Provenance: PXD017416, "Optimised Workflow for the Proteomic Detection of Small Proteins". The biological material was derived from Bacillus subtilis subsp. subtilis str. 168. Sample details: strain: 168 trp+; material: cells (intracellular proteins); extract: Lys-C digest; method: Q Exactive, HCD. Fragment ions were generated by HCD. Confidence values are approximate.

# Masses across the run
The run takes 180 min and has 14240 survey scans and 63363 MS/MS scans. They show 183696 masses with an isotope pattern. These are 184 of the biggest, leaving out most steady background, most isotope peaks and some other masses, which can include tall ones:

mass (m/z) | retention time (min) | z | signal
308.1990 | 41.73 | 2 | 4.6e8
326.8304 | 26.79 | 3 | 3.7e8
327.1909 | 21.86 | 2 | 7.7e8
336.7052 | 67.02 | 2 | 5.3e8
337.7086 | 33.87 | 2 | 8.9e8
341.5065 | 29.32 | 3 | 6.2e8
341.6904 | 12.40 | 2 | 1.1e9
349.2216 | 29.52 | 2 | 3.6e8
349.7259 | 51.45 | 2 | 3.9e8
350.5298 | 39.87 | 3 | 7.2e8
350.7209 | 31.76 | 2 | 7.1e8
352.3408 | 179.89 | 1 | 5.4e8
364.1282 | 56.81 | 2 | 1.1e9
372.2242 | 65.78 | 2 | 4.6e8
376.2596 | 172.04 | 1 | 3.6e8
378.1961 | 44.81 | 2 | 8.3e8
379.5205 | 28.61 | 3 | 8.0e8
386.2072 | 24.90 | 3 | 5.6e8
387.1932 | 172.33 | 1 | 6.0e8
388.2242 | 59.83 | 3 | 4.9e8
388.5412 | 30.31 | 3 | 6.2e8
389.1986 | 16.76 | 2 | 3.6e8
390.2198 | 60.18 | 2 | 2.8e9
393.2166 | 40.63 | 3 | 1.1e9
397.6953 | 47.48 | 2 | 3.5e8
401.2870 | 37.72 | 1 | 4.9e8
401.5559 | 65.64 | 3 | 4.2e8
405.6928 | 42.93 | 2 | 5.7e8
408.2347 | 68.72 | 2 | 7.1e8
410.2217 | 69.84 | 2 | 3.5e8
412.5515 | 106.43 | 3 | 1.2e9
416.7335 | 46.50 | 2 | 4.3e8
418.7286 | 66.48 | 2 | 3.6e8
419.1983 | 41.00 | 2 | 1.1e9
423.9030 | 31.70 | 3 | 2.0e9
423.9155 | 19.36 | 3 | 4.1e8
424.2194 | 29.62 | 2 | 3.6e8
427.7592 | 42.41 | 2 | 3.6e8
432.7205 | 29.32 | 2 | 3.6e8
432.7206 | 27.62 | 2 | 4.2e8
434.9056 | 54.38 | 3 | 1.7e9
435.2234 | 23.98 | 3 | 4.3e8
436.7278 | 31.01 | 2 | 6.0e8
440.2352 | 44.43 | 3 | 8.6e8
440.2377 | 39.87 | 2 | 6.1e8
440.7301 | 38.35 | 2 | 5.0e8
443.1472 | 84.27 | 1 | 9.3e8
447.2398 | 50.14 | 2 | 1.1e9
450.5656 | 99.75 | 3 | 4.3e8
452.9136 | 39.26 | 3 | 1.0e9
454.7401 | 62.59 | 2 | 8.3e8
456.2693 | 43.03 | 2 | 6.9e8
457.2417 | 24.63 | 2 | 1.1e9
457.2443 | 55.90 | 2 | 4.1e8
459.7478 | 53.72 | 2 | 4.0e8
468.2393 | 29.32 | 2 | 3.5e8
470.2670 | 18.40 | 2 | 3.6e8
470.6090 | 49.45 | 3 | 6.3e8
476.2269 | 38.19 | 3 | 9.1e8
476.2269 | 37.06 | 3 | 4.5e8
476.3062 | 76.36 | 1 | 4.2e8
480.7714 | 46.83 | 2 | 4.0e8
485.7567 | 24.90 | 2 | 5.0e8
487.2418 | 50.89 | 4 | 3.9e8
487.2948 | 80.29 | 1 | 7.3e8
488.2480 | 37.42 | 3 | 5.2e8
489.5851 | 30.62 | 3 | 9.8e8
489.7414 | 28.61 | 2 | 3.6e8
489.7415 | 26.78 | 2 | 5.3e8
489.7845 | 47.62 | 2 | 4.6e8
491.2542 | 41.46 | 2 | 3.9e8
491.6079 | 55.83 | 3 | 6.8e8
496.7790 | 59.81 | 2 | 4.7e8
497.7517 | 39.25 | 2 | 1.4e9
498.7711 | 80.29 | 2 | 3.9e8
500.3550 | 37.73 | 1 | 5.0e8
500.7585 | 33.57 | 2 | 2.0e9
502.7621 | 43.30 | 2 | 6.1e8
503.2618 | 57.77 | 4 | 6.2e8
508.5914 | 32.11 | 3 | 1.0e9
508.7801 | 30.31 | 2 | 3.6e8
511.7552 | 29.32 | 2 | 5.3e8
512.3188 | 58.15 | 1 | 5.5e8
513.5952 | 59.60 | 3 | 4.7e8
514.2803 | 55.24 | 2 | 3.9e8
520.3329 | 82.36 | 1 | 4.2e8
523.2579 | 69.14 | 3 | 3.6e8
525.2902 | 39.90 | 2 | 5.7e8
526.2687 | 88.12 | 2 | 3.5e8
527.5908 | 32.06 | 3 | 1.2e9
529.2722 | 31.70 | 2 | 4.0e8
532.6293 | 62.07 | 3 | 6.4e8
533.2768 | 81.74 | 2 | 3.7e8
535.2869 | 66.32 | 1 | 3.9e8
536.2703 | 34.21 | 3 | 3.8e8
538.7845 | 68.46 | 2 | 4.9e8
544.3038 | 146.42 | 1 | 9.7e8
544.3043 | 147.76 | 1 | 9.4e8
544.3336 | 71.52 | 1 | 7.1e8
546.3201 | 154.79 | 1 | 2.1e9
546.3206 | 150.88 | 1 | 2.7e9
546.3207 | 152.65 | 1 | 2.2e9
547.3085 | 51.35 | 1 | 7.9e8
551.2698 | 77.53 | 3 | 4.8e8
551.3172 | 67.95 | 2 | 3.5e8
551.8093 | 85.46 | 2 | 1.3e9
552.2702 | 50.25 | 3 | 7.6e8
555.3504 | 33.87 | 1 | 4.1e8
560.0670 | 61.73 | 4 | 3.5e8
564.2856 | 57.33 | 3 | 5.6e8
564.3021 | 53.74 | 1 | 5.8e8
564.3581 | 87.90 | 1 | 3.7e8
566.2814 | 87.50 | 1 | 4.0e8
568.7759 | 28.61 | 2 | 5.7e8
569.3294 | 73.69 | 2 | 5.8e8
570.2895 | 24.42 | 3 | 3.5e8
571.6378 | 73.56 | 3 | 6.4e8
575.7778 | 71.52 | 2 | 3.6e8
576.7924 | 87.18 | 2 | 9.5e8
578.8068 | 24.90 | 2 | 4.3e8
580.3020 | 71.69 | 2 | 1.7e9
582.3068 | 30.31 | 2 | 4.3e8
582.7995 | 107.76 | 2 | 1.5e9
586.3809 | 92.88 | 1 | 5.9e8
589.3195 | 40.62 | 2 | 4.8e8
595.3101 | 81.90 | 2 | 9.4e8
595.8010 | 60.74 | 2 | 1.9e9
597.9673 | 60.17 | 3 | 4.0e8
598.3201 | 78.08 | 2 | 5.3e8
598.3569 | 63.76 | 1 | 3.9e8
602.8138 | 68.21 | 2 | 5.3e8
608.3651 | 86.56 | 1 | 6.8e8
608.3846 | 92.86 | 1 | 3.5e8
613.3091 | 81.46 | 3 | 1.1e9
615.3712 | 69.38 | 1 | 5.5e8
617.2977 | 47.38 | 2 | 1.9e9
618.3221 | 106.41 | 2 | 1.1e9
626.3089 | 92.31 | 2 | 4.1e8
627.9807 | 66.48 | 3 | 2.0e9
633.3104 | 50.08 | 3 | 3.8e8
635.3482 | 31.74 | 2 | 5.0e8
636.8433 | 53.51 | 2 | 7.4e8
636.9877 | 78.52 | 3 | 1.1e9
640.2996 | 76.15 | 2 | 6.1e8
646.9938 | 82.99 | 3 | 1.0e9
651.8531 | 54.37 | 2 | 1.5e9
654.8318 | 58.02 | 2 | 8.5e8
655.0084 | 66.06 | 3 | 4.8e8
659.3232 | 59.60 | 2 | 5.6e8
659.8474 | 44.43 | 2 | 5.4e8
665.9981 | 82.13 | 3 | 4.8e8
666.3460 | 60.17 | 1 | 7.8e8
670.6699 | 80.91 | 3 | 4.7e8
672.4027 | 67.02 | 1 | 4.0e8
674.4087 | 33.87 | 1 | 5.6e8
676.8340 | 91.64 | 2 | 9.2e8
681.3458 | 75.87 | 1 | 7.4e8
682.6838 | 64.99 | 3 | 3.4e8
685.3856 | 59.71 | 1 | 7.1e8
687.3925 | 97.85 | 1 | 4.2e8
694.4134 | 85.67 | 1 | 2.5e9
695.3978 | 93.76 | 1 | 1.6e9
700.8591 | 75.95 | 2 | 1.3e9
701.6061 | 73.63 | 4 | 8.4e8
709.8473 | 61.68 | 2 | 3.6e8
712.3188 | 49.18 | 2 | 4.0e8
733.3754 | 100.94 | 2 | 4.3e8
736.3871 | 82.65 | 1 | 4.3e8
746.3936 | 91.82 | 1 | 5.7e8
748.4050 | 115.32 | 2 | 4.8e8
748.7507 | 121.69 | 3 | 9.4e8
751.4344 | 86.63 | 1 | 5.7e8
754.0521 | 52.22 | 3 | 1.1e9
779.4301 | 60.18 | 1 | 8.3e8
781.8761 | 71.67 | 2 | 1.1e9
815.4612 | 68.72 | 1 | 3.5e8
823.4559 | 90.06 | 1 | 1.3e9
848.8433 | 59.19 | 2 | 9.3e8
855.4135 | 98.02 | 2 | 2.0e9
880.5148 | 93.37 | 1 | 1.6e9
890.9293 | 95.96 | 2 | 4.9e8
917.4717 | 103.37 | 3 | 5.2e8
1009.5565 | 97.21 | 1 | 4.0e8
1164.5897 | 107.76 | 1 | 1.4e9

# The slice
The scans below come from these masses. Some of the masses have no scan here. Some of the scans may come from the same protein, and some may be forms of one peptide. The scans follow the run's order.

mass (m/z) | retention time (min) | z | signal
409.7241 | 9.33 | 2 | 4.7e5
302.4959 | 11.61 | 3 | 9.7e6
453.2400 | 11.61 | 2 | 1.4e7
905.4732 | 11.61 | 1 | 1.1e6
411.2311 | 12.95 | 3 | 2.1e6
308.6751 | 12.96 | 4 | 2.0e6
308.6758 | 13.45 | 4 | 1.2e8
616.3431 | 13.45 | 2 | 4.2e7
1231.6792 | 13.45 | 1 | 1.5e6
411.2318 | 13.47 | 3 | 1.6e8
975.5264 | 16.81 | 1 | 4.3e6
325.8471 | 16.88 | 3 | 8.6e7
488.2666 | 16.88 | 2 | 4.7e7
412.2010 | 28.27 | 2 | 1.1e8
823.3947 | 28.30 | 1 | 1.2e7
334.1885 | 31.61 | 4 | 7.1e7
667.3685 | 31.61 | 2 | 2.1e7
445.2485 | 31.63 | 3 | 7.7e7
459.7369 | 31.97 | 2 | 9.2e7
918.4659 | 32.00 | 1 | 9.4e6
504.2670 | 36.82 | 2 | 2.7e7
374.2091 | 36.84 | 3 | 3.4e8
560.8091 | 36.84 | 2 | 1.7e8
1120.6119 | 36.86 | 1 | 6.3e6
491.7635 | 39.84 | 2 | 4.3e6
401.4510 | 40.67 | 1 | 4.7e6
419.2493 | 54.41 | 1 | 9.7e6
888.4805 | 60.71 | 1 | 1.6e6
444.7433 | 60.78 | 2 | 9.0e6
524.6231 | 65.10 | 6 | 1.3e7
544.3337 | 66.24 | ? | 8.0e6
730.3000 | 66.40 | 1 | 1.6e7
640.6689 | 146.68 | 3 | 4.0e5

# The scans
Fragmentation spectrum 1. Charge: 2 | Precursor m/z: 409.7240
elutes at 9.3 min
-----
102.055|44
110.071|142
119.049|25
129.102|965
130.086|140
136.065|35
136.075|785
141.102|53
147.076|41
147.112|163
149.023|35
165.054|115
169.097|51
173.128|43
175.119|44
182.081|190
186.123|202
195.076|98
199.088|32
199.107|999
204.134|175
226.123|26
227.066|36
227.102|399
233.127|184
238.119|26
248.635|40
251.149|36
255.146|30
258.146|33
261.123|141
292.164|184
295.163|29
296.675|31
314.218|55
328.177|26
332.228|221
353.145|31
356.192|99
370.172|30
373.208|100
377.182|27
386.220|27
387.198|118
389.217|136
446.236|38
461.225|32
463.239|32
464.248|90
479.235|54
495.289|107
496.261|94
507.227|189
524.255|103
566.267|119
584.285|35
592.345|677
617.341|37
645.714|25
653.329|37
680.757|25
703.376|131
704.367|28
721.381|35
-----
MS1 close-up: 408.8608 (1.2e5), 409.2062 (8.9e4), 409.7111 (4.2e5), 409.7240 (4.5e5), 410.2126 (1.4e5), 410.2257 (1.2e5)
Fragment ions:
mz,ion
147.11,y1 +K
204.13,y2 +G
332.23,y3 +K
495.29,y4 +Y
592.35,y5 +P
296.68,y5(2+)
721.38,y6 +E
227.10,b2 +PE
129.10,y1-18
130.09,y1-17
186.12,y2-18
314.22,y3-18
703.38,y6-18
199.11,a2
233.13,internal PY-28
261.12,internal PY
292.16,internal YK
389.22,internal PYK
446.24,internal PYKG
102.06,imm E
136.08,imm Y
Candidate: PEPYKGK (0.99)
Source protein: Large ribosomal subunit protein uL6 (rplF, P46898)

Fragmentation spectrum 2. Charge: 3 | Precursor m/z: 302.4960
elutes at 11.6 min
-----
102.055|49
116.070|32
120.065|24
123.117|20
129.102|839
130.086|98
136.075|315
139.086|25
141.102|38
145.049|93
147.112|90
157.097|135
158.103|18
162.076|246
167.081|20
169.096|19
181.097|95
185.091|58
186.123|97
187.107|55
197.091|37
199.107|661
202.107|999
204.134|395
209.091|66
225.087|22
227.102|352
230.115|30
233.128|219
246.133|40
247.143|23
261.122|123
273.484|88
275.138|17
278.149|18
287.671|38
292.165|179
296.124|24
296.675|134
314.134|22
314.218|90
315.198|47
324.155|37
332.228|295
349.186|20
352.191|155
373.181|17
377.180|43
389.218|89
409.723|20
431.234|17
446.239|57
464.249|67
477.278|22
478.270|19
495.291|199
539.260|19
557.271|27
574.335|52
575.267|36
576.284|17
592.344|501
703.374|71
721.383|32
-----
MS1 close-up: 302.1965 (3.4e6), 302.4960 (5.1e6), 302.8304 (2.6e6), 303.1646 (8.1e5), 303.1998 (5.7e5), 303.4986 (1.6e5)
Against scan 1, the neutral mass is about 87.03 Da heavier. Shared peaks include scan 1's y1, y2, y3, y4, y5, y5(2+) and y6. Moved by the same mass: scan 1's b2 to 314.13 (b3 here).
Fragment ions:
mz,ion
147.11,y1 +K
204.13,y2 +G
332.23,y3 +K
495.29,y4 +Y
592.34,y5 +P
296.68,y5(2+)
721.38,y6 +E
409.72,y7(2+) +P
273.48,y7(3+)
185.09,b2 +SP
314.13,b3 +E
129.10,y1-18
130.09,y1-17
186.12,y2-18
187.11,y2-17
314.22,y3-18
315.20,y3-17
158.10,y3-17(2+)
477.28,y4-18
703.37,y6-18
352.19,y6-18(2+)
167.08,b2-18
296.12,b3-18
157.10,a2
324.16,internal PEP
349.19,internal YKG
389.22,internal PYK
446.24,internal PYKG
102.06,imm E
136.08,imm Y
Candidate: SPEPYKGK (0.99)
Source protein: Large ribosomal subunit protein uL6 (rplF, P46898)

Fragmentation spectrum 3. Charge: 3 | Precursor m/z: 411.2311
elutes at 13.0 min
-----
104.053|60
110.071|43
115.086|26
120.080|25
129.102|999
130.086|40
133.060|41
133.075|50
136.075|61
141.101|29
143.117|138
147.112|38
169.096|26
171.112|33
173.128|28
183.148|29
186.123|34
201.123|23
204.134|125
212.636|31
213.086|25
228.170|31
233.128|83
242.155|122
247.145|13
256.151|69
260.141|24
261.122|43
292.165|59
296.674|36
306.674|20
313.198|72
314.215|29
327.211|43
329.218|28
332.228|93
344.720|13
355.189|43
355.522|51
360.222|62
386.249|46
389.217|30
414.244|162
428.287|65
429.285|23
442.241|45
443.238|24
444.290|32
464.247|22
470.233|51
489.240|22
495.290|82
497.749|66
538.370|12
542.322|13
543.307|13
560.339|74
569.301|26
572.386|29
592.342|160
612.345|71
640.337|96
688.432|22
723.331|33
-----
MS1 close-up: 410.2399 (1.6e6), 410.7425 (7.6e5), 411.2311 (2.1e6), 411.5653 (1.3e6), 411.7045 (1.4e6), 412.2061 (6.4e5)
Compared with scan 2, the neutral mass is about 326.21 Da heavier. The peaks in common include that scan's y1, y2, y3, y4, y5 and y5(2+). Shifted by that mass: that scan's b3 to 640.34 (b6 here).
Fragment ions:
mz,ion
147.11,y1 +K
204.13,y2 +G
332.23,y3 +K
495.29,y4 +Y
592.34,y5 +P
296.67,y5(2+)
171.11,b2 +AV
327.21,b3 +R
414.24,b4 +S
256.15,b5(2+) +P
640.34,b6 +E
129.10,y1-18
130.09,y1-17
186.12,y2-18
314.22,y3-18
247.15,b5-18(2+)
143.12,a2
386.25,a4
612.35,a6
389.22,internal PYK
470.23,internal RSPE
136.08,imm Y
Candidate: AVRSPEPYKGK (0.99)
Source protein: Large ribosomal subunit protein uL6 (rplF, P46898)

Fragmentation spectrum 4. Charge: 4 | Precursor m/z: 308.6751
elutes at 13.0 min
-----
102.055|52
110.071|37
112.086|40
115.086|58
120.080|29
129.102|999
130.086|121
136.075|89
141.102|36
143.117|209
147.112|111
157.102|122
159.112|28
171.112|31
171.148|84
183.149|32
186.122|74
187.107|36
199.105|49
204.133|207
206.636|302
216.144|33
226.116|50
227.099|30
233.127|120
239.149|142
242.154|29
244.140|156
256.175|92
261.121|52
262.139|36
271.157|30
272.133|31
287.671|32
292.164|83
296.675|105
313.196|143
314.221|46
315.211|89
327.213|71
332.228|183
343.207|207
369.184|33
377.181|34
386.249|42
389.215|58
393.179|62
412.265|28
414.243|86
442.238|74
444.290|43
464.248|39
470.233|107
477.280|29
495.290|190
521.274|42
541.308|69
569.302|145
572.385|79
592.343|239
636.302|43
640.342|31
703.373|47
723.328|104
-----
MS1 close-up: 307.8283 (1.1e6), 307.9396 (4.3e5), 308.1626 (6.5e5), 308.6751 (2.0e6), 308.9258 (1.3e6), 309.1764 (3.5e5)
Same neutral mass as scan 3, in a different charge state and at about the same time. Recurring here: that scan's b4, b6, y1, y2, y3, y4, y5 and y5(2+).
Fragment ions:
mz,ion
147.11,y1 +K
204.13,y2 +G
332.23,y3 +K
495.29,y4 +Y
592.34,y5 +P
296.68,y5(2+)
171.11,b2 +AV
327.21,b3 +R
414.24,b4 +S
640.34,b6 +PE
129.10,y1-18
130.09,y1-17
186.12,y2-18
187.11,y2-17
477.28,y4-18
703.37,y6-18
143.12,a2
386.25,a4
343.21,internal VRS
389.22,internal PYK
470.23,internal RSPE
102.06,imm E
112.09,imm R-17
136.08,imm Y
Candidate: AVRSPEPYKGK (0.99)
Source protein: Large ribosomal subunit protein uL6 (rplF, P46898)

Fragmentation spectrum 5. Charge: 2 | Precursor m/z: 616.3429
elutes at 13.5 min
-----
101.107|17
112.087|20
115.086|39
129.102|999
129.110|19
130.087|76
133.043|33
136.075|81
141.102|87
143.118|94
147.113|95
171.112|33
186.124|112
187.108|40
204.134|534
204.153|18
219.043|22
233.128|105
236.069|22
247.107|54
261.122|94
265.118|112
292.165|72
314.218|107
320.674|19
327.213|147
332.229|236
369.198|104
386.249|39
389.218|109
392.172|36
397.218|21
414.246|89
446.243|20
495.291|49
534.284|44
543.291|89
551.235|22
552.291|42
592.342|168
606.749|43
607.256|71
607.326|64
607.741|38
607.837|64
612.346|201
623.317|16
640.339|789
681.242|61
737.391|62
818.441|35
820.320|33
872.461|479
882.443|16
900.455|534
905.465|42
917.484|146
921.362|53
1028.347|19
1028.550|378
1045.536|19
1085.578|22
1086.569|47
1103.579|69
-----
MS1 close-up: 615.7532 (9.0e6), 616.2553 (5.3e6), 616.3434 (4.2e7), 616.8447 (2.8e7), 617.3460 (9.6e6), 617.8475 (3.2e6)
The same neutral mass as scan 4, in a different charge state and at about the same time. Recurring here: scan 4's b3, b4, b6, y1, y2, y3, y4 and y5.
Fragment ions:
mz,ion
147.11,y1 +K
204.13,y2 +G
332.23,y3 +K
495.29,y4 +Y
592.34,y5 +P
818.44,y7 +PE
905.47,y8 +S
171.11,b2 +AV
327.21,b3 +R
414.25,b4 +S
640.34,b6 +PE
320.67,b6(2+)
737.39,b7 +P
369.20,b7(2+)
900.46,b8 +Y
1028.55,b9 +K
1085.58,b10 +G
543.29,b10(2+)
129.10,y1-18
130.09,y1-17
186.12,y2-18
187.11,y2-17
314.22,y3-18
397.22,b4-17
623.32,b6-17
882.44,b8-18
534.28,b10-18(2+)
143.12,a2
386.25,a4
612.35,a6
872.46,a8
233.13,internal PY-28
261.12,internal PY
292.17,internal YK
389.22,internal PYK
101.11,imm K
112.09,imm R-17
136.08,imm Y
Candidate: AVRSPEPYKGK (0.99)
Source protein: Large ribosomal subunit protein uL6 (rplF, P46898)

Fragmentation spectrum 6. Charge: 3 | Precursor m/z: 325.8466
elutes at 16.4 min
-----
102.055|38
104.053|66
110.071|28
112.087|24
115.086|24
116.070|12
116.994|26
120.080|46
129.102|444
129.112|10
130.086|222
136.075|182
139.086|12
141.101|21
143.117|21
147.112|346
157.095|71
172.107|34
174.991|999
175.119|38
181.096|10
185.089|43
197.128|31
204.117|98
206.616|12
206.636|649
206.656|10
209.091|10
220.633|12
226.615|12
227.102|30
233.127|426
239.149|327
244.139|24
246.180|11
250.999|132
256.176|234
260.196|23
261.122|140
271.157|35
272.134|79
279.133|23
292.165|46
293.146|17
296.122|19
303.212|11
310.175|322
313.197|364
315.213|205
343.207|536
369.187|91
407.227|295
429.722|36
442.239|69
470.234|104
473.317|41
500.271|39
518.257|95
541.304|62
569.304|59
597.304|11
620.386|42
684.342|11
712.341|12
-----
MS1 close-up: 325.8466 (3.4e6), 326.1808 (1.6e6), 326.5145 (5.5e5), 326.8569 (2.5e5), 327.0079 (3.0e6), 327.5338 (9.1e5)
Fragment ions:
mz,ion
147.11,y1 +K
310.18,y2 +Y
407.23,y3 +P
204.12,y3(2+)
256.18,b2 +VR
343.21,b3 +S
172.11,b3(2+)
220.63,b4(2+) +P
569.30,b5 +E
129.10,y1-18
130.09,y1-17
292.17,y2-18
293.15,y2-17
518.26,y4-18
429.72,y7-18(2+)
239.15,b2-17
120.08,b2-17(2+)
315.21,a3
541.30,a5
157.10,internal SP-28
185.09,internal SP
209.09,internal PE-18
227.10,internal PE
233.13,internal PY-28
244.14,internal RS
261.12,internal PY
470.23,internal RSPE
102.06,imm E
112.09,imm R-17
129.11,imm R
136.08,imm Y
Candidate: VRSPEPYK (0.99)
Source protein: Large ribosomal subunit protein uL6 (rplF, P46898)

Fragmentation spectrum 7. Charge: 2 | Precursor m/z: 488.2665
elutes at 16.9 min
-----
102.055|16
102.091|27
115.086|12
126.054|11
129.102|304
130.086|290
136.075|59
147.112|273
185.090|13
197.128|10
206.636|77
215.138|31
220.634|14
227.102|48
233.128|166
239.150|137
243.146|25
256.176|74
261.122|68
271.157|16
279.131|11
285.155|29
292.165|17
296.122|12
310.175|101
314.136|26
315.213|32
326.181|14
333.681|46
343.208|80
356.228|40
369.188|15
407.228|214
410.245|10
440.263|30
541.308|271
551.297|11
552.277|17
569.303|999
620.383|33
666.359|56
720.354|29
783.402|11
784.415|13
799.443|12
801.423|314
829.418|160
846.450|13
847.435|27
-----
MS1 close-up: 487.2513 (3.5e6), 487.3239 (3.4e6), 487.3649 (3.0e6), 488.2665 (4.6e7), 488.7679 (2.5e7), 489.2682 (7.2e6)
Same neutral mass as scan 6, at another charge and at about the same time. Shared peaks include that scan's b2, b3, b4(2+), b5, y1, y2 and y3.
Fragment ions:
mz,ion
147.11,y1 +K
310.18,y2 +Y
407.23,y3 +P
720.35,y6 +SPE
256.18,b2 +VR
343.21,b3 +S
440.26,b4 +P
220.63,b4(2+)
569.30,b5 +E
285.16,b5(2+)
666.36,b6 +P
333.68,b6(2+)
829.42,b7 +Y
129.10,y1-18
130.09,y1-17
292.17,y2-18
239.15,b2-17
326.18,b3-17
551.30,b5-18
552.28,b5-17
315.21,a3
541.31,a5
801.42,a7
185.09,internal SP
227.10,internal PE
233.13,internal PY-28
261.12,internal PY
296.12,internal SPE-18
314.14,internal SPE
102.06,imm E
136.08,imm Y
Candidate: VRSPEPYK (0.99)
Source protein: Large ribosomal subunit protein uL6 (rplF, P46898)

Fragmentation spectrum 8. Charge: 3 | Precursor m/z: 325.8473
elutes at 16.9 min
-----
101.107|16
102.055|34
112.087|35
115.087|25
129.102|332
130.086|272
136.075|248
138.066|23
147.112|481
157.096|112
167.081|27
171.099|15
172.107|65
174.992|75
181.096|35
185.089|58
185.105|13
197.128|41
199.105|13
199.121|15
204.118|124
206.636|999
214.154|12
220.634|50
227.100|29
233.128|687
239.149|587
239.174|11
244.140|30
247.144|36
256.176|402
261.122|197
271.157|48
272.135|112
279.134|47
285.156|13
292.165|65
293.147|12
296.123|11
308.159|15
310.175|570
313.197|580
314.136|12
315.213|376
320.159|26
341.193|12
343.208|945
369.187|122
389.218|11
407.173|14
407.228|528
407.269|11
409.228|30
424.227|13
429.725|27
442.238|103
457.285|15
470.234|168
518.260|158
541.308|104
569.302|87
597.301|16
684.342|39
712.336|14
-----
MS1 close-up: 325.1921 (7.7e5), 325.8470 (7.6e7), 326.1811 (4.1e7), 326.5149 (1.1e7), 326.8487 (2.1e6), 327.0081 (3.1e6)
The same neutral mass as scan 7, at another charge and at about the same time. The peaks in common include that scan's b2, b3, b4(2+), b5, b5(2+), y1, y2 and y3.
Fragment ions:
mz,ion
147.11,y1 +K
310.18,y2 +Y
407.23,y3 +P
204.12,y3(2+)
256.18,b2 +VR
343.21,b3 +S
172.11,b3(2+)
220.63,b4(2+) +P
569.30,b5 +E
285.16,b5(2+)
129.10,y1-18
130.09,y1-17
292.17,y2-18
293.15,y2-17
389.22,y3-18
518.26,y4-18
308.16,y5-18(2+)
429.73,y7-18(2+)
239.15,b2-17
315.21,a3
541.31,a5
199.11,internal PE-28
227.10,internal PE
233.13,internal PY-28
244.14,internal RS
261.12,internal PY
296.12,internal SPE-18
314.14,internal SPE
341.19,internal RSP
470.23,internal RSPE
101.11,imm K
102.06,imm E
112.09,imm R-17
136.08,imm Y
Candidate: VRSPEPYK (0.99)
Source protein: Large ribosomal subunit protein uL6 (rplF, P46898)

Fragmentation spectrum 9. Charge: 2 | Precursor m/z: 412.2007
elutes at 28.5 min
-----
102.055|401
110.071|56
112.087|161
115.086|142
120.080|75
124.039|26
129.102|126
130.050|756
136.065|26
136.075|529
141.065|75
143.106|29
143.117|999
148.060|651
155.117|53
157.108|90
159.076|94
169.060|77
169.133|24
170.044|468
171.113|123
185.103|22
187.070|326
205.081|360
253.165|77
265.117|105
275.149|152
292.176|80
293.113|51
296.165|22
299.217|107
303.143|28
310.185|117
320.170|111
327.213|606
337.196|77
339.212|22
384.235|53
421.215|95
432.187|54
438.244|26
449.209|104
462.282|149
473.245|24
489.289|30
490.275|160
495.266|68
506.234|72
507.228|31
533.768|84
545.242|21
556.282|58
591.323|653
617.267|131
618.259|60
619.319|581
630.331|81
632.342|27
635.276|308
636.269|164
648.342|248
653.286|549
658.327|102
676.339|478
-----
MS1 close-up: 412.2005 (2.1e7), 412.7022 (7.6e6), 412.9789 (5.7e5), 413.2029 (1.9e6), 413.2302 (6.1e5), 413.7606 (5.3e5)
Fragment ions:
mz,ion
148.06,y1 +E
205.08,y2 +G
653.29,y5 +RYE
171.11,b2 +GI
327.21,b3 +R
490.28,b4 +Y
619.32,b5 +E
676.34,b6 +G
130.05,y1-18
187.07,y2-18
635.28,y5-18
310.19,b3-17
473.25,b4-17
658.33,b6-18
143.12,a2
299.22,a3
462.28,a4
591.32,a5
648.34,a6
265.12,internal YE-28
292.18,internal RY-28
293.11,internal YE
320.17,internal RY
506.23,internal RYEG
102.06,imm E
112.09,imm R-17
136.08,imm Y
Candidate: GIRYEGE (0.95)
Source protein: Large ribosomal subunit protein uL6 (rplF, P46898)

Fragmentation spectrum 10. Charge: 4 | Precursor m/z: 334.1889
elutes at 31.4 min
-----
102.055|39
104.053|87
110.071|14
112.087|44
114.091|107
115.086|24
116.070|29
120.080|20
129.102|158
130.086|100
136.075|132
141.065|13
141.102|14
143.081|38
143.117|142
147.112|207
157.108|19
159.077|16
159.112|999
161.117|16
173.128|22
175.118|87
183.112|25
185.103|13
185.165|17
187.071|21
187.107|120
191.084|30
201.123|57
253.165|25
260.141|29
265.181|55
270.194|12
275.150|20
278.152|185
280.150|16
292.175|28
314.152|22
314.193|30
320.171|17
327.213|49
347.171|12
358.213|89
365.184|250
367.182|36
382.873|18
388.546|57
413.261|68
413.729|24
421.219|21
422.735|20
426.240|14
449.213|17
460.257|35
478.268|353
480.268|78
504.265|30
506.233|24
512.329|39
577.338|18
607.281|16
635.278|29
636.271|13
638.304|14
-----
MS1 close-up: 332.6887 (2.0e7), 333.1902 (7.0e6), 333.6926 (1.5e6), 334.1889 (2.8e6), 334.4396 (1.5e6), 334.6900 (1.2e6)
Fragment ions:
mz,ion
175.12,y1 +R
265.18,y4(2+) +VVR
358.21,y6(2+) +GE
422.74,y7(2+) +E
504.27,y8(2+) +Y
388.55,y9(3+) +R
426.24,y10(3+) +I
327.21,b3 +GIR
157.11,y1-18
314.19,y2-17
413.26,y3-17
512.33,y4-17
413.73,y7-18(2+)
143.12,a2
102.06,imm E
112.09,imm R-17
136.08,imm Y
Candidate: GIRYEGEVVRR (0.99)
Source protein: Large ribosomal subunit protein uL6 (rplF, P46898)

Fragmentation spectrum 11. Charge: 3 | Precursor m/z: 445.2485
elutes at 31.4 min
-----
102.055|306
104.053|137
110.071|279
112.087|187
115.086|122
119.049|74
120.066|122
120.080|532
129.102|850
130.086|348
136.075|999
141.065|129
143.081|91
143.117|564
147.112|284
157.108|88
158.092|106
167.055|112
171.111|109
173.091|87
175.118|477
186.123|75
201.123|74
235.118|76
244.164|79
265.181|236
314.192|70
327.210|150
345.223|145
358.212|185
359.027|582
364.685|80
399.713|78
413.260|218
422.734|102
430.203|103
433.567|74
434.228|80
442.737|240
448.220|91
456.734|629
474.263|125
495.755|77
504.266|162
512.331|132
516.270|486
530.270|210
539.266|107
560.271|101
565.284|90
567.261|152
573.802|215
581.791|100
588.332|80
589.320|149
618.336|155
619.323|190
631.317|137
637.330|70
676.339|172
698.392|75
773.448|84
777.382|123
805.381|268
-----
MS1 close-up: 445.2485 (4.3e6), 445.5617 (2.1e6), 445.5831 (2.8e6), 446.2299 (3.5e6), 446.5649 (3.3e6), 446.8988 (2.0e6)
The same neutral mass as scan 10, at another charge and at about the same time. Shared peaks include that scan's b3, y1, y4(2+), y6(2+), y7(2+) and y8(2+).
Fragment ions:
mz,ion
175.12,y1 +R
265.18,y4(2+) +VVR
358.21,y6(2+) +GE
422.73,y7(2+) +E
504.27,y8(2+) +Y
171.11,b2 +GI
327.21,b3 +R
619.32,b5 +YE
676.34,b6 +G
805.38,b7 +E
157.11,y1-18
158.09,y1-17
314.19,y2-17
413.26,y3-17
512.33,y4-17
698.39,y6-17
495.76,y8-17(2+)
573.80,y9-17(2+)
143.12,a2
777.38,a7
102.06,imm E
112.09,imm R-17
136.08,imm Y
Candidate: GIRYEGEVVRR (0.99)
Source protein: Large ribosomal subunit protein uL6 (rplF, P46898)

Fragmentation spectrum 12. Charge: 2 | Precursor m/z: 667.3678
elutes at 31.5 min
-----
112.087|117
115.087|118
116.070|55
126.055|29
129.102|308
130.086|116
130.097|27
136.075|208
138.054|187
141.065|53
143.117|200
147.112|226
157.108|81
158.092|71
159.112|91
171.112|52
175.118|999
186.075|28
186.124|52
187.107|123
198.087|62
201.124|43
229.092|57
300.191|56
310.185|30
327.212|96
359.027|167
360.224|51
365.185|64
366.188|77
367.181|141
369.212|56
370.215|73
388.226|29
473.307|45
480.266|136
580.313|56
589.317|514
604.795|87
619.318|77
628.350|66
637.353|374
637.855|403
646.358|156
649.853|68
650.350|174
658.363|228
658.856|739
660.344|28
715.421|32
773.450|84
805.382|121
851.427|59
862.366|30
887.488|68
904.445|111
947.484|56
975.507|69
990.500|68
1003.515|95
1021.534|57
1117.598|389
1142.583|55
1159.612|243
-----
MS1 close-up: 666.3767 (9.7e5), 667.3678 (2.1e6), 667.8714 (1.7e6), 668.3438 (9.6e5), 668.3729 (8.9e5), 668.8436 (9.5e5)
The same neutral mass as scan 11, at another charge and at about the same time. Recurring here: scan 11's b2, b3, b5, b7 and y1.
Fragment ions:
mz,ion
175.12,y1 +R
715.42,y6
171.11,b2 +GI
327.21,b3 +R
619.32,b5 +YE
805.38,b7 +GE
904.45,b8 +V
1003.52,b9 +V
1159.61,b10 +R
580.31,b10(2+)
157.11,y1-18
158.09,y1-17
990.50,y8-17
310.19,b3-17
1142.58,b10-17
143.12,a2
658.36,precursor-18(2+)
658.86,precursor-17(2+)
112.09,imm R-17
136.08,imm Y
Candidate: GIRYEGEVVRR (0.98)
Source protein: Large ribosomal subunit protein uL6 (rplF, P46898)

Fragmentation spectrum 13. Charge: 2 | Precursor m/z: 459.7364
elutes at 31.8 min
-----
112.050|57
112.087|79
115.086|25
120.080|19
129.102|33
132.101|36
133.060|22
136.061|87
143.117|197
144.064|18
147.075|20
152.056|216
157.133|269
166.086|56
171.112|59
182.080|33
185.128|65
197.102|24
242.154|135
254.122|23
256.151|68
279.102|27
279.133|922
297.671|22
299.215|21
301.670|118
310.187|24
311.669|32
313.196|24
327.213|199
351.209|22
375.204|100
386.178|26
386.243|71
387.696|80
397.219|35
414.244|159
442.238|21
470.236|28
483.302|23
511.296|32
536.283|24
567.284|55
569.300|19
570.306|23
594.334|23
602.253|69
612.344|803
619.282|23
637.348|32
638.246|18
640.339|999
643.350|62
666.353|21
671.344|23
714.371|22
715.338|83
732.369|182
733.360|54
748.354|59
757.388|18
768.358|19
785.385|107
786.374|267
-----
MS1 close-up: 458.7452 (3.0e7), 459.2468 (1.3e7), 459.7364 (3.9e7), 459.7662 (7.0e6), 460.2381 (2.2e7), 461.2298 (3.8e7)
Compared with scan 5, this peptide measures about 313.21 Da lighter. Recurring here: scan 5's b2, b3, b4 and b6. Shifted by that mass: scan 5's y4 to 182.08 (y1 here), y5 to 279.13 (y2 here).
Fragment ions:
mz,ion
182.08,y1 +Y
279.13,y2 +P
748.35,y6
171.11,b2 +AV
327.21,b3 +R
414.24,b4 +S
511.30,b5 +P
256.15,b5(2+)
640.34,b6 +E
310.19,b3-17
397.22,b4-17
311.67,b6-18(2+)
143.12,a2
299.22,a3
483.30,a5
612.34,a6
470.24,internal RSPE
112.09,imm R-17
Candidate: AVRSPEPY (0.98)
Source protein: Large ribosomal subunit protein uL6 (rplF, P46898)

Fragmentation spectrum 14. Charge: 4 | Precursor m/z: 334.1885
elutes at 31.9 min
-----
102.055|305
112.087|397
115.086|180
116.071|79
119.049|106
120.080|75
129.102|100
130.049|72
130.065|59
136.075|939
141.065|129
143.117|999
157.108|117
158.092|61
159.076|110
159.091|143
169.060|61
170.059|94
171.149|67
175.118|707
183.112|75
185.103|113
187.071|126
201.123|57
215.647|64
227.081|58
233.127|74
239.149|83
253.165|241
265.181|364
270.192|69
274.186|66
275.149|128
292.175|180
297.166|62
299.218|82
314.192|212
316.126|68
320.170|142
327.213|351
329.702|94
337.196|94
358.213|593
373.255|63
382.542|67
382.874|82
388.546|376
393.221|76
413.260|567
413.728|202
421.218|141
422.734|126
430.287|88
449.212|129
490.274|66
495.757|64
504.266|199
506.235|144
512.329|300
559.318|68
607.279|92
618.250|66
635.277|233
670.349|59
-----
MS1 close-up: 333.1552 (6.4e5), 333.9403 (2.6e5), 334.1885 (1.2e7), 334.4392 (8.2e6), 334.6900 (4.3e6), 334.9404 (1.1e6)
The same neutral mass as scan 11, in a different charge state and at about the same time. The peaks in common include scan 11's b3, y1, y4(2+), y6(2+), y7(2+) and y8(2+).
Fragment ions:
mz,ion
175.12,y1 +R
430.29,y3 +VR
215.65,y3(2+)
265.18,y4(2+) +V
329.70,y5(2+) +E
358.21,y6(2+) +G
422.73,y7(2+) +E
504.27,y8(2+) +Y
388.55,y9(3+) +R
327.21,b3 +GIR
490.27,b4 +Y
157.11,y1-18
158.09,y1-17
314.19,y2-17
413.26,y3-17
512.33,y4-17
413.73,y7-18(2+)
143.12,a2
299.22,a3
159.08,internal EG-28
169.06,internal EG-18
187.07,internal EG
270.19,internal IR
292.18,internal RY-28
320.17,internal RY
449.21,internal RYE
506.24,internal RYEG
102.06,imm E
112.09,imm R-17
136.08,imm Y
Candidate: GIRYEGEVVRR (0.99)
Source protein: Large ribosomal subunit protein uL6 (rplF, P46898)

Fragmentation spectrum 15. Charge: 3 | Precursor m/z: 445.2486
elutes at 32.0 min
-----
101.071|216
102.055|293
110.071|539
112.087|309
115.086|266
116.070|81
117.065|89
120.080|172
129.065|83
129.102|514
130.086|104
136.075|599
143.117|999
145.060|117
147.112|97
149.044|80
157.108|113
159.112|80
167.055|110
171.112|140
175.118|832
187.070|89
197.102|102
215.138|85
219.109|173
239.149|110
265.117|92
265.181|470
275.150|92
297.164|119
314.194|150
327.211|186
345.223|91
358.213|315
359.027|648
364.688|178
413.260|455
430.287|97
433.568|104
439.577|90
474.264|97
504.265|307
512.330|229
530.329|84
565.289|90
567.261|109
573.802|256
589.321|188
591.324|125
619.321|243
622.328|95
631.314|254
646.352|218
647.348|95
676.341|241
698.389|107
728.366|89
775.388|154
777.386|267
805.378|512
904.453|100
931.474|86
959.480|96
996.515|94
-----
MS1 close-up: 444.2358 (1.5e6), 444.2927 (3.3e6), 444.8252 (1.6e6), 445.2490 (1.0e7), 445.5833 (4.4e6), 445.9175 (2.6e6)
The same precursor as scan 11. The peaks in common include scan 11's b3, b5, b6, b7, y1, y4(2+), y6(2+) and y8(2+).
Fragment ions:
mz,ion
175.12,y1 +R
430.29,y3 +VR
265.18,y4(2+) +V
358.21,y6(2+) +GE
504.27,y8(2+) +YE
171.11,b2 +GI
327.21,b3 +R
619.32,b5 +YE
676.34,b6 +G
805.38,b7 +E
904.45,b8 +V
157.11,y1-18
314.19,y2-17
413.26,y3-17
512.33,y4-17
698.39,y6-17
573.80,y9-17(2+)
143.12,a2
591.32,a5
777.39,a7
439.58,precursor-17(3+)
187.07,internal EG
102.06,imm E
112.09,imm R-17
136.08,imm Y
Candidate: GIRYEGEVVRR (0.99)
Source protein: Large ribosomal subunit protein uL6 (rplF, P46898)

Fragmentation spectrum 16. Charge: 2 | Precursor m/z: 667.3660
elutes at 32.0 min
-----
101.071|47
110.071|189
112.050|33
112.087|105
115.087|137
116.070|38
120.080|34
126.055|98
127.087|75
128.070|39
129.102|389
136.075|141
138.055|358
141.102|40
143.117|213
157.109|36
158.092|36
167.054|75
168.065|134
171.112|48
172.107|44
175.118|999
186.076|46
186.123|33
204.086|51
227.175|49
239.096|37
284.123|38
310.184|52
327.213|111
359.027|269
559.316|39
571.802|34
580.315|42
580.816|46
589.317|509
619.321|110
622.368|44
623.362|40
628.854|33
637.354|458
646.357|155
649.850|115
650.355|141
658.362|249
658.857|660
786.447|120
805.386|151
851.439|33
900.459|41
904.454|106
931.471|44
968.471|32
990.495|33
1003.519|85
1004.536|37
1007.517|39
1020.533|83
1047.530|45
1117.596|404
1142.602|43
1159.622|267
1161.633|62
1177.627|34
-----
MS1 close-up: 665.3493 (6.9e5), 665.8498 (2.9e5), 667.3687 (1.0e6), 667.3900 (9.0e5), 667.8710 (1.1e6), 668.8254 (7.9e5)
Same precursor as scan 12. Recurring here: that scan's b3, b5, b7, b8, b9, b10, b10(2+) and y1.
Fragment ions:
mz,ion
175.12,y1 +R
1007.52,y8
171.11,b2 +GI
327.21,b3 +R
619.32,b5 +YE
805.39,b7 +GE
904.45,b8 +V
1003.52,b9 +V
1159.62,b10 +R
580.32,b10(2+)
157.11,y1-18
158.09,y1-17
990.50,y8-17
310.18,b3-17
1142.60,b10-17
571.80,b10-17(2+)
143.12,a2
658.36,precursor-18(2+)
658.86,precursor-17(2+)
112.09,imm R-17
136.08,imm Y
580.82,b10(2+) isotope
Candidate: GIRYEGEVVRR (0.90)
Source protein: Large ribosomal subunit protein uL6 (rplF, P46898)

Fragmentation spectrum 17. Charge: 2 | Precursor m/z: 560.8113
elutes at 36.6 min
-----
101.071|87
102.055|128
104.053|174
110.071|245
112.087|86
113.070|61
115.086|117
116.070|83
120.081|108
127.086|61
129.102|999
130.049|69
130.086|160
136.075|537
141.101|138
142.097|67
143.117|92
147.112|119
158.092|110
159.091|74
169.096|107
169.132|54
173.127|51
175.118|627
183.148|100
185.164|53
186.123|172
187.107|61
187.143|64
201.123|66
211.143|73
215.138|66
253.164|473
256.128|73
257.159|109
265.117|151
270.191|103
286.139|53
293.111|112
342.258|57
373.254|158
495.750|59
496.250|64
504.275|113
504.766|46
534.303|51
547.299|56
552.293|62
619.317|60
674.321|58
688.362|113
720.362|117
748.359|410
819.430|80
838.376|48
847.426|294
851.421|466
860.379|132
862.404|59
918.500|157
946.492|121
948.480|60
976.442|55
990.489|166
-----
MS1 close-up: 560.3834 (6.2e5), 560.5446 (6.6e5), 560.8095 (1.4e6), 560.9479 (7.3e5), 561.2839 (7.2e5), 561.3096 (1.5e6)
Fragment ions:
mz,ion
175.12,y1 +R
373.25,y3 +VV
688.36,y6 +EGE
851.42,y7 +Y
270.19,b2 +IR
619.32,b5 +YEG
748.36,b6 +E
847.43,b7 +V
946.49,b8 +V
158.09,y1-17
257.16,y2-17
990.49,y8-17
495.75,y8-17(2+)
253.16,b2-17
720.36,a6
819.43,a7
918.50,a8
552.29,precursor-17(2+)
265.12,internal YE-28
286.14,internal GEV
293.11,internal YE
102.06,imm E
112.09,imm R-17
136.08,imm Y
496.25,y8-17(2+) isotope
Candidate: IRYEGEVVR (0.99)
Source protein: Large ribosomal subunit protein uL6 (rplF, P46898)

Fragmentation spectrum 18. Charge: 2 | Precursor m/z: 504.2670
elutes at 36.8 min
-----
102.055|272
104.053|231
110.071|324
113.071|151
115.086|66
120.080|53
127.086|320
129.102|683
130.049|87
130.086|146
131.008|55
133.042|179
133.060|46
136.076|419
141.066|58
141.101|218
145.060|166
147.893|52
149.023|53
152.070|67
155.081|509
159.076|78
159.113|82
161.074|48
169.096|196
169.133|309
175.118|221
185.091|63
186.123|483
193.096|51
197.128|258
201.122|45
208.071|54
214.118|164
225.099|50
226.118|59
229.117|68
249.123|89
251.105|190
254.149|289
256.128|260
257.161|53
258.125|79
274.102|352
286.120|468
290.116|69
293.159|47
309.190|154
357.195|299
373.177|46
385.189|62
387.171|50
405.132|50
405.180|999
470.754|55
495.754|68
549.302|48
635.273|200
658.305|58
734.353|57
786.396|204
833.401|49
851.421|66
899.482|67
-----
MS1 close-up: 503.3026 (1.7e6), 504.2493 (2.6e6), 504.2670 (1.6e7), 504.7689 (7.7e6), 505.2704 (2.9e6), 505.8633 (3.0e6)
Fragment ions:
mz,ion
175.12,y1 +R
851.42,y7
635.27,b5
734.35,b6 +V
833.40,b7 +V
257.16,y2-17
495.75,precursor-17(2+)
102.06,imm E
136.08,imm Y
Candidate: RYEGEVVR (0.45)
Source protein: Large ribosomal subunit protein uL6 (rplF, P46898), if the peptide is right

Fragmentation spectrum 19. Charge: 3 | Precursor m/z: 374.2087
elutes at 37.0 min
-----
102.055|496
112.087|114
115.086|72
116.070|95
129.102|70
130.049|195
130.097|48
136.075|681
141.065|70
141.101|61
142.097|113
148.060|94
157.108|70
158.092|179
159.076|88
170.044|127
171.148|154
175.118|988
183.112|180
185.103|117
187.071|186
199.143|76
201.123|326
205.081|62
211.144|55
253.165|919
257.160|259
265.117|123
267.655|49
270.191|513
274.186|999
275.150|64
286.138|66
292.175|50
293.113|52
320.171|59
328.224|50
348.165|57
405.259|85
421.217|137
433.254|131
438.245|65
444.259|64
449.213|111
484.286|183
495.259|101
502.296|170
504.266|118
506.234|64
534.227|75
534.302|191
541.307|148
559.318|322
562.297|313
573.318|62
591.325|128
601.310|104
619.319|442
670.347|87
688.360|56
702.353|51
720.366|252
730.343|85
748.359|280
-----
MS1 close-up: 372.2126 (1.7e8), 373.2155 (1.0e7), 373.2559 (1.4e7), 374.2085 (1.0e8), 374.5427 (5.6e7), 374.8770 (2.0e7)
Same neutral mass as scan 17, at another charge and at about the same time. The peaks in common include scan 17's b2, b5, b6, y1 and y6.
Fragment ions:
mz,ion
175.12,y1 +R
274.19,y2 +V
502.30,y4 +EV
559.32,y5 +G
688.36,y6 +E
504.27,y8(2+) +RY
270.19,b2 +IR
433.25,b3 +Y
562.30,b4 +E
619.32,b5 +G
748.36,b6 +E
157.11,y1-18
158.09,y1-17
257.16,y2-17
484.29,y4-18
541.31,y5-18
670.35,y6-18
495.26,y8-18(2+)
253.17,b2-17
601.31,b5-18
730.34,b6-18
405.26,a3
534.30,a4
591.33,a5
720.37,a6
159.08,internal EG-28
171.15,internal VV-28
187.07,internal EG
199.14,internal VV
265.12,internal YE-28
286.14,internal GEV
292.18,internal RY-28
293.11,internal YE
320.17,internal RY
449.21,internal RYE
506.23,internal RYEG
102.06,imm E
112.09,imm R-17
136.08,imm Y
Candidate: IRYEGEVVR (0.99)
Source protein: Large ribosomal subunit protein uL6 (rplF, P46898)

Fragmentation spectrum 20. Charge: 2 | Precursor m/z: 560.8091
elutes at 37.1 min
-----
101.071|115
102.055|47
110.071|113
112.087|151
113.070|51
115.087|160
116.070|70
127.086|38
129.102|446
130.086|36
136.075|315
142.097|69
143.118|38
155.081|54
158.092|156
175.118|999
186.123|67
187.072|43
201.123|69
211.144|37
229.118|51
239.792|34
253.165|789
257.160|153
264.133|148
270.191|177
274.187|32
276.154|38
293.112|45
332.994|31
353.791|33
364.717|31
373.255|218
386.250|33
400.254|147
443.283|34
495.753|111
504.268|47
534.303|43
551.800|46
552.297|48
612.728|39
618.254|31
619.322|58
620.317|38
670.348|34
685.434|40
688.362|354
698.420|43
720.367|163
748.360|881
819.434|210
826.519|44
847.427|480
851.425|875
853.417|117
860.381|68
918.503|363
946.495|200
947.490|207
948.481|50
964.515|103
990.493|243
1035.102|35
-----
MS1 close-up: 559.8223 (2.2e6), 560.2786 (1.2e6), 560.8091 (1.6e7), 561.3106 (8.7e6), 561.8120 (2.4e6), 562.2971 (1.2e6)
The same neutral mass as scan 19, at another charge and at about the same time. The peaks in common include that scan's b2, b5, b6, y1, y2, y6 and y8(2+).
Fragment ions:
mz,ion
175.12,y1 +R
274.19,y2 +V
373.26,y3 +V
688.36,y6 +EGE
851.43,y7 +Y
504.27,y8(2+) +R
270.19,b2 +IR
619.32,b5 +YEG
748.36,b6 +E
847.43,b7 +V
946.50,b8 +V
158.09,y1-17
257.16,y2-17
670.35,y6-18
990.49,y8-17
495.75,y8-17(2+)
253.17,b2-17
720.37,a6
819.43,a7
918.50,a8
551.80,precursor-18(2+)
552.30,precursor-17(2+)
187.07,internal EG
201.12,internal EV-28
229.12,internal EV
293.11,internal YE
102.06,imm E
112.09,imm R-17
136.08,imm Y
Candidate: IRYEGEVVR (0.99)
Source protein: Large ribosomal subunit protein uL6 (rplF, P46898)

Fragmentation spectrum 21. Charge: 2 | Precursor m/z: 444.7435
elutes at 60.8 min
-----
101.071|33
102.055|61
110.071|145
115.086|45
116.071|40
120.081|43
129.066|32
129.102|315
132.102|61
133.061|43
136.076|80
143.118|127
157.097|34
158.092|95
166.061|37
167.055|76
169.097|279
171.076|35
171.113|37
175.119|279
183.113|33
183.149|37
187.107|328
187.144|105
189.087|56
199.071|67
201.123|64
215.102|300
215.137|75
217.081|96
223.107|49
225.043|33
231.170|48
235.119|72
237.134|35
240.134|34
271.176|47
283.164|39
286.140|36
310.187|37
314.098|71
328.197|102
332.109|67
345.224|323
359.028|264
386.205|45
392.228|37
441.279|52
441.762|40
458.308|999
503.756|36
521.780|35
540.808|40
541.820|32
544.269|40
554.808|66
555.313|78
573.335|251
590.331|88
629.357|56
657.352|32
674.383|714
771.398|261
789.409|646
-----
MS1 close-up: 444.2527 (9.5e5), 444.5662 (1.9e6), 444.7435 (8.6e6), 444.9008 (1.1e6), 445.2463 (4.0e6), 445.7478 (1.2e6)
Fragment ions:
mz,ion
175.12,y1 +R
345.22,y3 +GL
458.31,y4 +I
573.34,y5 +D
674.38,y6 +T
789.41,y7 +D
215.10,b2 +VD
158.09,y1-17
271.18,y2-17
328.20,y3-17
441.28,y4-17
657.35,y6-17
771.40,y7-18
386.21,y7-18(2+)
187.11,a2
143.12,internal IG-28
171.11,internal IG
189.09,internal DT-28
199.07,internal DT-18
217.08,internal DT
286.14,internal DIG
314.10,internal DTD-18
332.11,internal DTD
Candidate: VDTDIGLR (0.99)
Source protein: Septum site-determining protein MinD (minD, Q01464)

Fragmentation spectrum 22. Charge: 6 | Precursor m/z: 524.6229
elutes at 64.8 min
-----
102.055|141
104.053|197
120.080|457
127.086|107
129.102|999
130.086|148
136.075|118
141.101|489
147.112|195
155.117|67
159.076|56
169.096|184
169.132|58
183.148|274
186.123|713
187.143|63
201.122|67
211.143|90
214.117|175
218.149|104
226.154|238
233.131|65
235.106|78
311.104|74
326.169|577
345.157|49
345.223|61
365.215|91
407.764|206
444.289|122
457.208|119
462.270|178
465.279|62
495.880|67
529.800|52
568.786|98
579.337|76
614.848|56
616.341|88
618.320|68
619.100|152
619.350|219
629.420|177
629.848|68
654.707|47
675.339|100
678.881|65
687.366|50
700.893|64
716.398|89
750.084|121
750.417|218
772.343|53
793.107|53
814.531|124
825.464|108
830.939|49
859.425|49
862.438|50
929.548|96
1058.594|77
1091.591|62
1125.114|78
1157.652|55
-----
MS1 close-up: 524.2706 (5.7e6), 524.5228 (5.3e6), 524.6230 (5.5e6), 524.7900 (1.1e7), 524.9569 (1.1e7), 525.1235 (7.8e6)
Fragment ions: no ion series assigned
Candidate: not identified

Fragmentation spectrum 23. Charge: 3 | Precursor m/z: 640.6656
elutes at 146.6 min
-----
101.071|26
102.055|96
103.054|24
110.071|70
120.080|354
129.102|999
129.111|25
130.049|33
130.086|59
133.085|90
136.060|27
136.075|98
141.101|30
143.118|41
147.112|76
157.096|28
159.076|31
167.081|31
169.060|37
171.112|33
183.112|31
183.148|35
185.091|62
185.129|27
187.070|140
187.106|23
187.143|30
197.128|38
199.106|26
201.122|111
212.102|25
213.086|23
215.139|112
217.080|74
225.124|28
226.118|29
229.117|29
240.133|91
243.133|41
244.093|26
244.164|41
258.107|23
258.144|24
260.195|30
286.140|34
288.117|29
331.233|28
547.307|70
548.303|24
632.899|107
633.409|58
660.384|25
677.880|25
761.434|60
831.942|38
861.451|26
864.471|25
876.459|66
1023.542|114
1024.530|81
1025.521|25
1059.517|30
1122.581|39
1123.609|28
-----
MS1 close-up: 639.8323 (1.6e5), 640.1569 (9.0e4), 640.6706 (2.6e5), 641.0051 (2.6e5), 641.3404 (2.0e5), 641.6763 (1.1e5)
Fragment ions:
mz,ion
147.11,y1 +K
260.20,y2 +L
331.23,y3 +A
547.31,y5 +SE
660.38,y6 +I
761.43,y7 +T
876.46,y8 +D
1023.54,y9 +F
1122.58,y10 +V
831.94,y15(2+)
187.07,b2 +EG
258.11,b3 +A
129.10,y1-18
130.09,y1-17
169.06,b2-18
102.06,a1
159.08,a2
226.12,internal GAP
288.12,internal SEA
120.08,imm F
Candidate: EGAPSVEKVFDTISEALK (0.90)
Source protein: SPbeta prophage-derived DNA-binding protein HU 2 (hup2, P68573)

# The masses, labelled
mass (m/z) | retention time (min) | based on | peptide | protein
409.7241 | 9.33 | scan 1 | PEPYKGK | rplF
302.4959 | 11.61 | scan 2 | SPEPYKGK | rplF
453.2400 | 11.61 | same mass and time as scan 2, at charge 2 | SPEPYKGK | rplF
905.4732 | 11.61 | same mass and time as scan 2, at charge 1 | SPEPYKGK | rplF
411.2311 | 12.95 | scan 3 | AVRSPEPYKGK | rplF
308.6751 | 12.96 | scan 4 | AVRSPEPYKGK | rplF
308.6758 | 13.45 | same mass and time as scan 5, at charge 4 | AVRSPEPYKGK | rplF
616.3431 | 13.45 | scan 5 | AVRSPEPYKGK | rplF
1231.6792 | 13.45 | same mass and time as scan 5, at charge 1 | AVRSPEPYKGK | rplF
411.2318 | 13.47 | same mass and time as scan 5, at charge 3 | AVRSPEPYKGK | rplF
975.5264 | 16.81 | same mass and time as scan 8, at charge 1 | VRSPEPYK | rplF
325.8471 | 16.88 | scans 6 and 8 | VRSPEPYK | rplF
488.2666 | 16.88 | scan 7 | VRSPEPYK | rplF
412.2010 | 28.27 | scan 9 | GIRYEGE | rplF
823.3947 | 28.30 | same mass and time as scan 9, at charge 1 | GIRYEGE | rplF
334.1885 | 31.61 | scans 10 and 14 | GIRYEGEVVRR | rplF
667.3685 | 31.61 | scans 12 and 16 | GIRYEGEVVRR | rplF
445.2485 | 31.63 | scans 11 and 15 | GIRYEGEVVRR | rplF
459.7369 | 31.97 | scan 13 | AVRSPEPY | rplF
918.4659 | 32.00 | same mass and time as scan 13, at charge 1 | AVRSPEPY | rplF
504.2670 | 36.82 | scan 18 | RYEGEVVR (only a guess) | rplF, if the peptide is right
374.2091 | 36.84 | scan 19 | IRYEGEVVR | rplF
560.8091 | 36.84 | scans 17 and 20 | IRYEGEVVR | rplF
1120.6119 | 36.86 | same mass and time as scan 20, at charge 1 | IRYEGEVVR | rplF
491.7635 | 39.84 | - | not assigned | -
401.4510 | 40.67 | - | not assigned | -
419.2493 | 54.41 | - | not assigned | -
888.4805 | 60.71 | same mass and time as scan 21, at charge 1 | VDTDIGLR | minD
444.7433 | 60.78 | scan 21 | VDTDIGLR | minD
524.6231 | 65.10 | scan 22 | not assigned | -
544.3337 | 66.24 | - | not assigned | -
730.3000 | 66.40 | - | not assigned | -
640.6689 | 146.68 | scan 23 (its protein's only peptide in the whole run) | EGAPSVEKVFDTISEALK | hup2 (rests on one peptide)

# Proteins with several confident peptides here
- Scans 1, 2, 3, 4, 5, 6, 7, 8, 9, 10, 11, 12, 13, 14, 15, 16, 17, 19 and 20: 8 peptides of Large ribosomal subunit protein uL6 (rplF, P46898). These scans cover residues 151-172 of its 179 residues. Scan 18 may belong here too.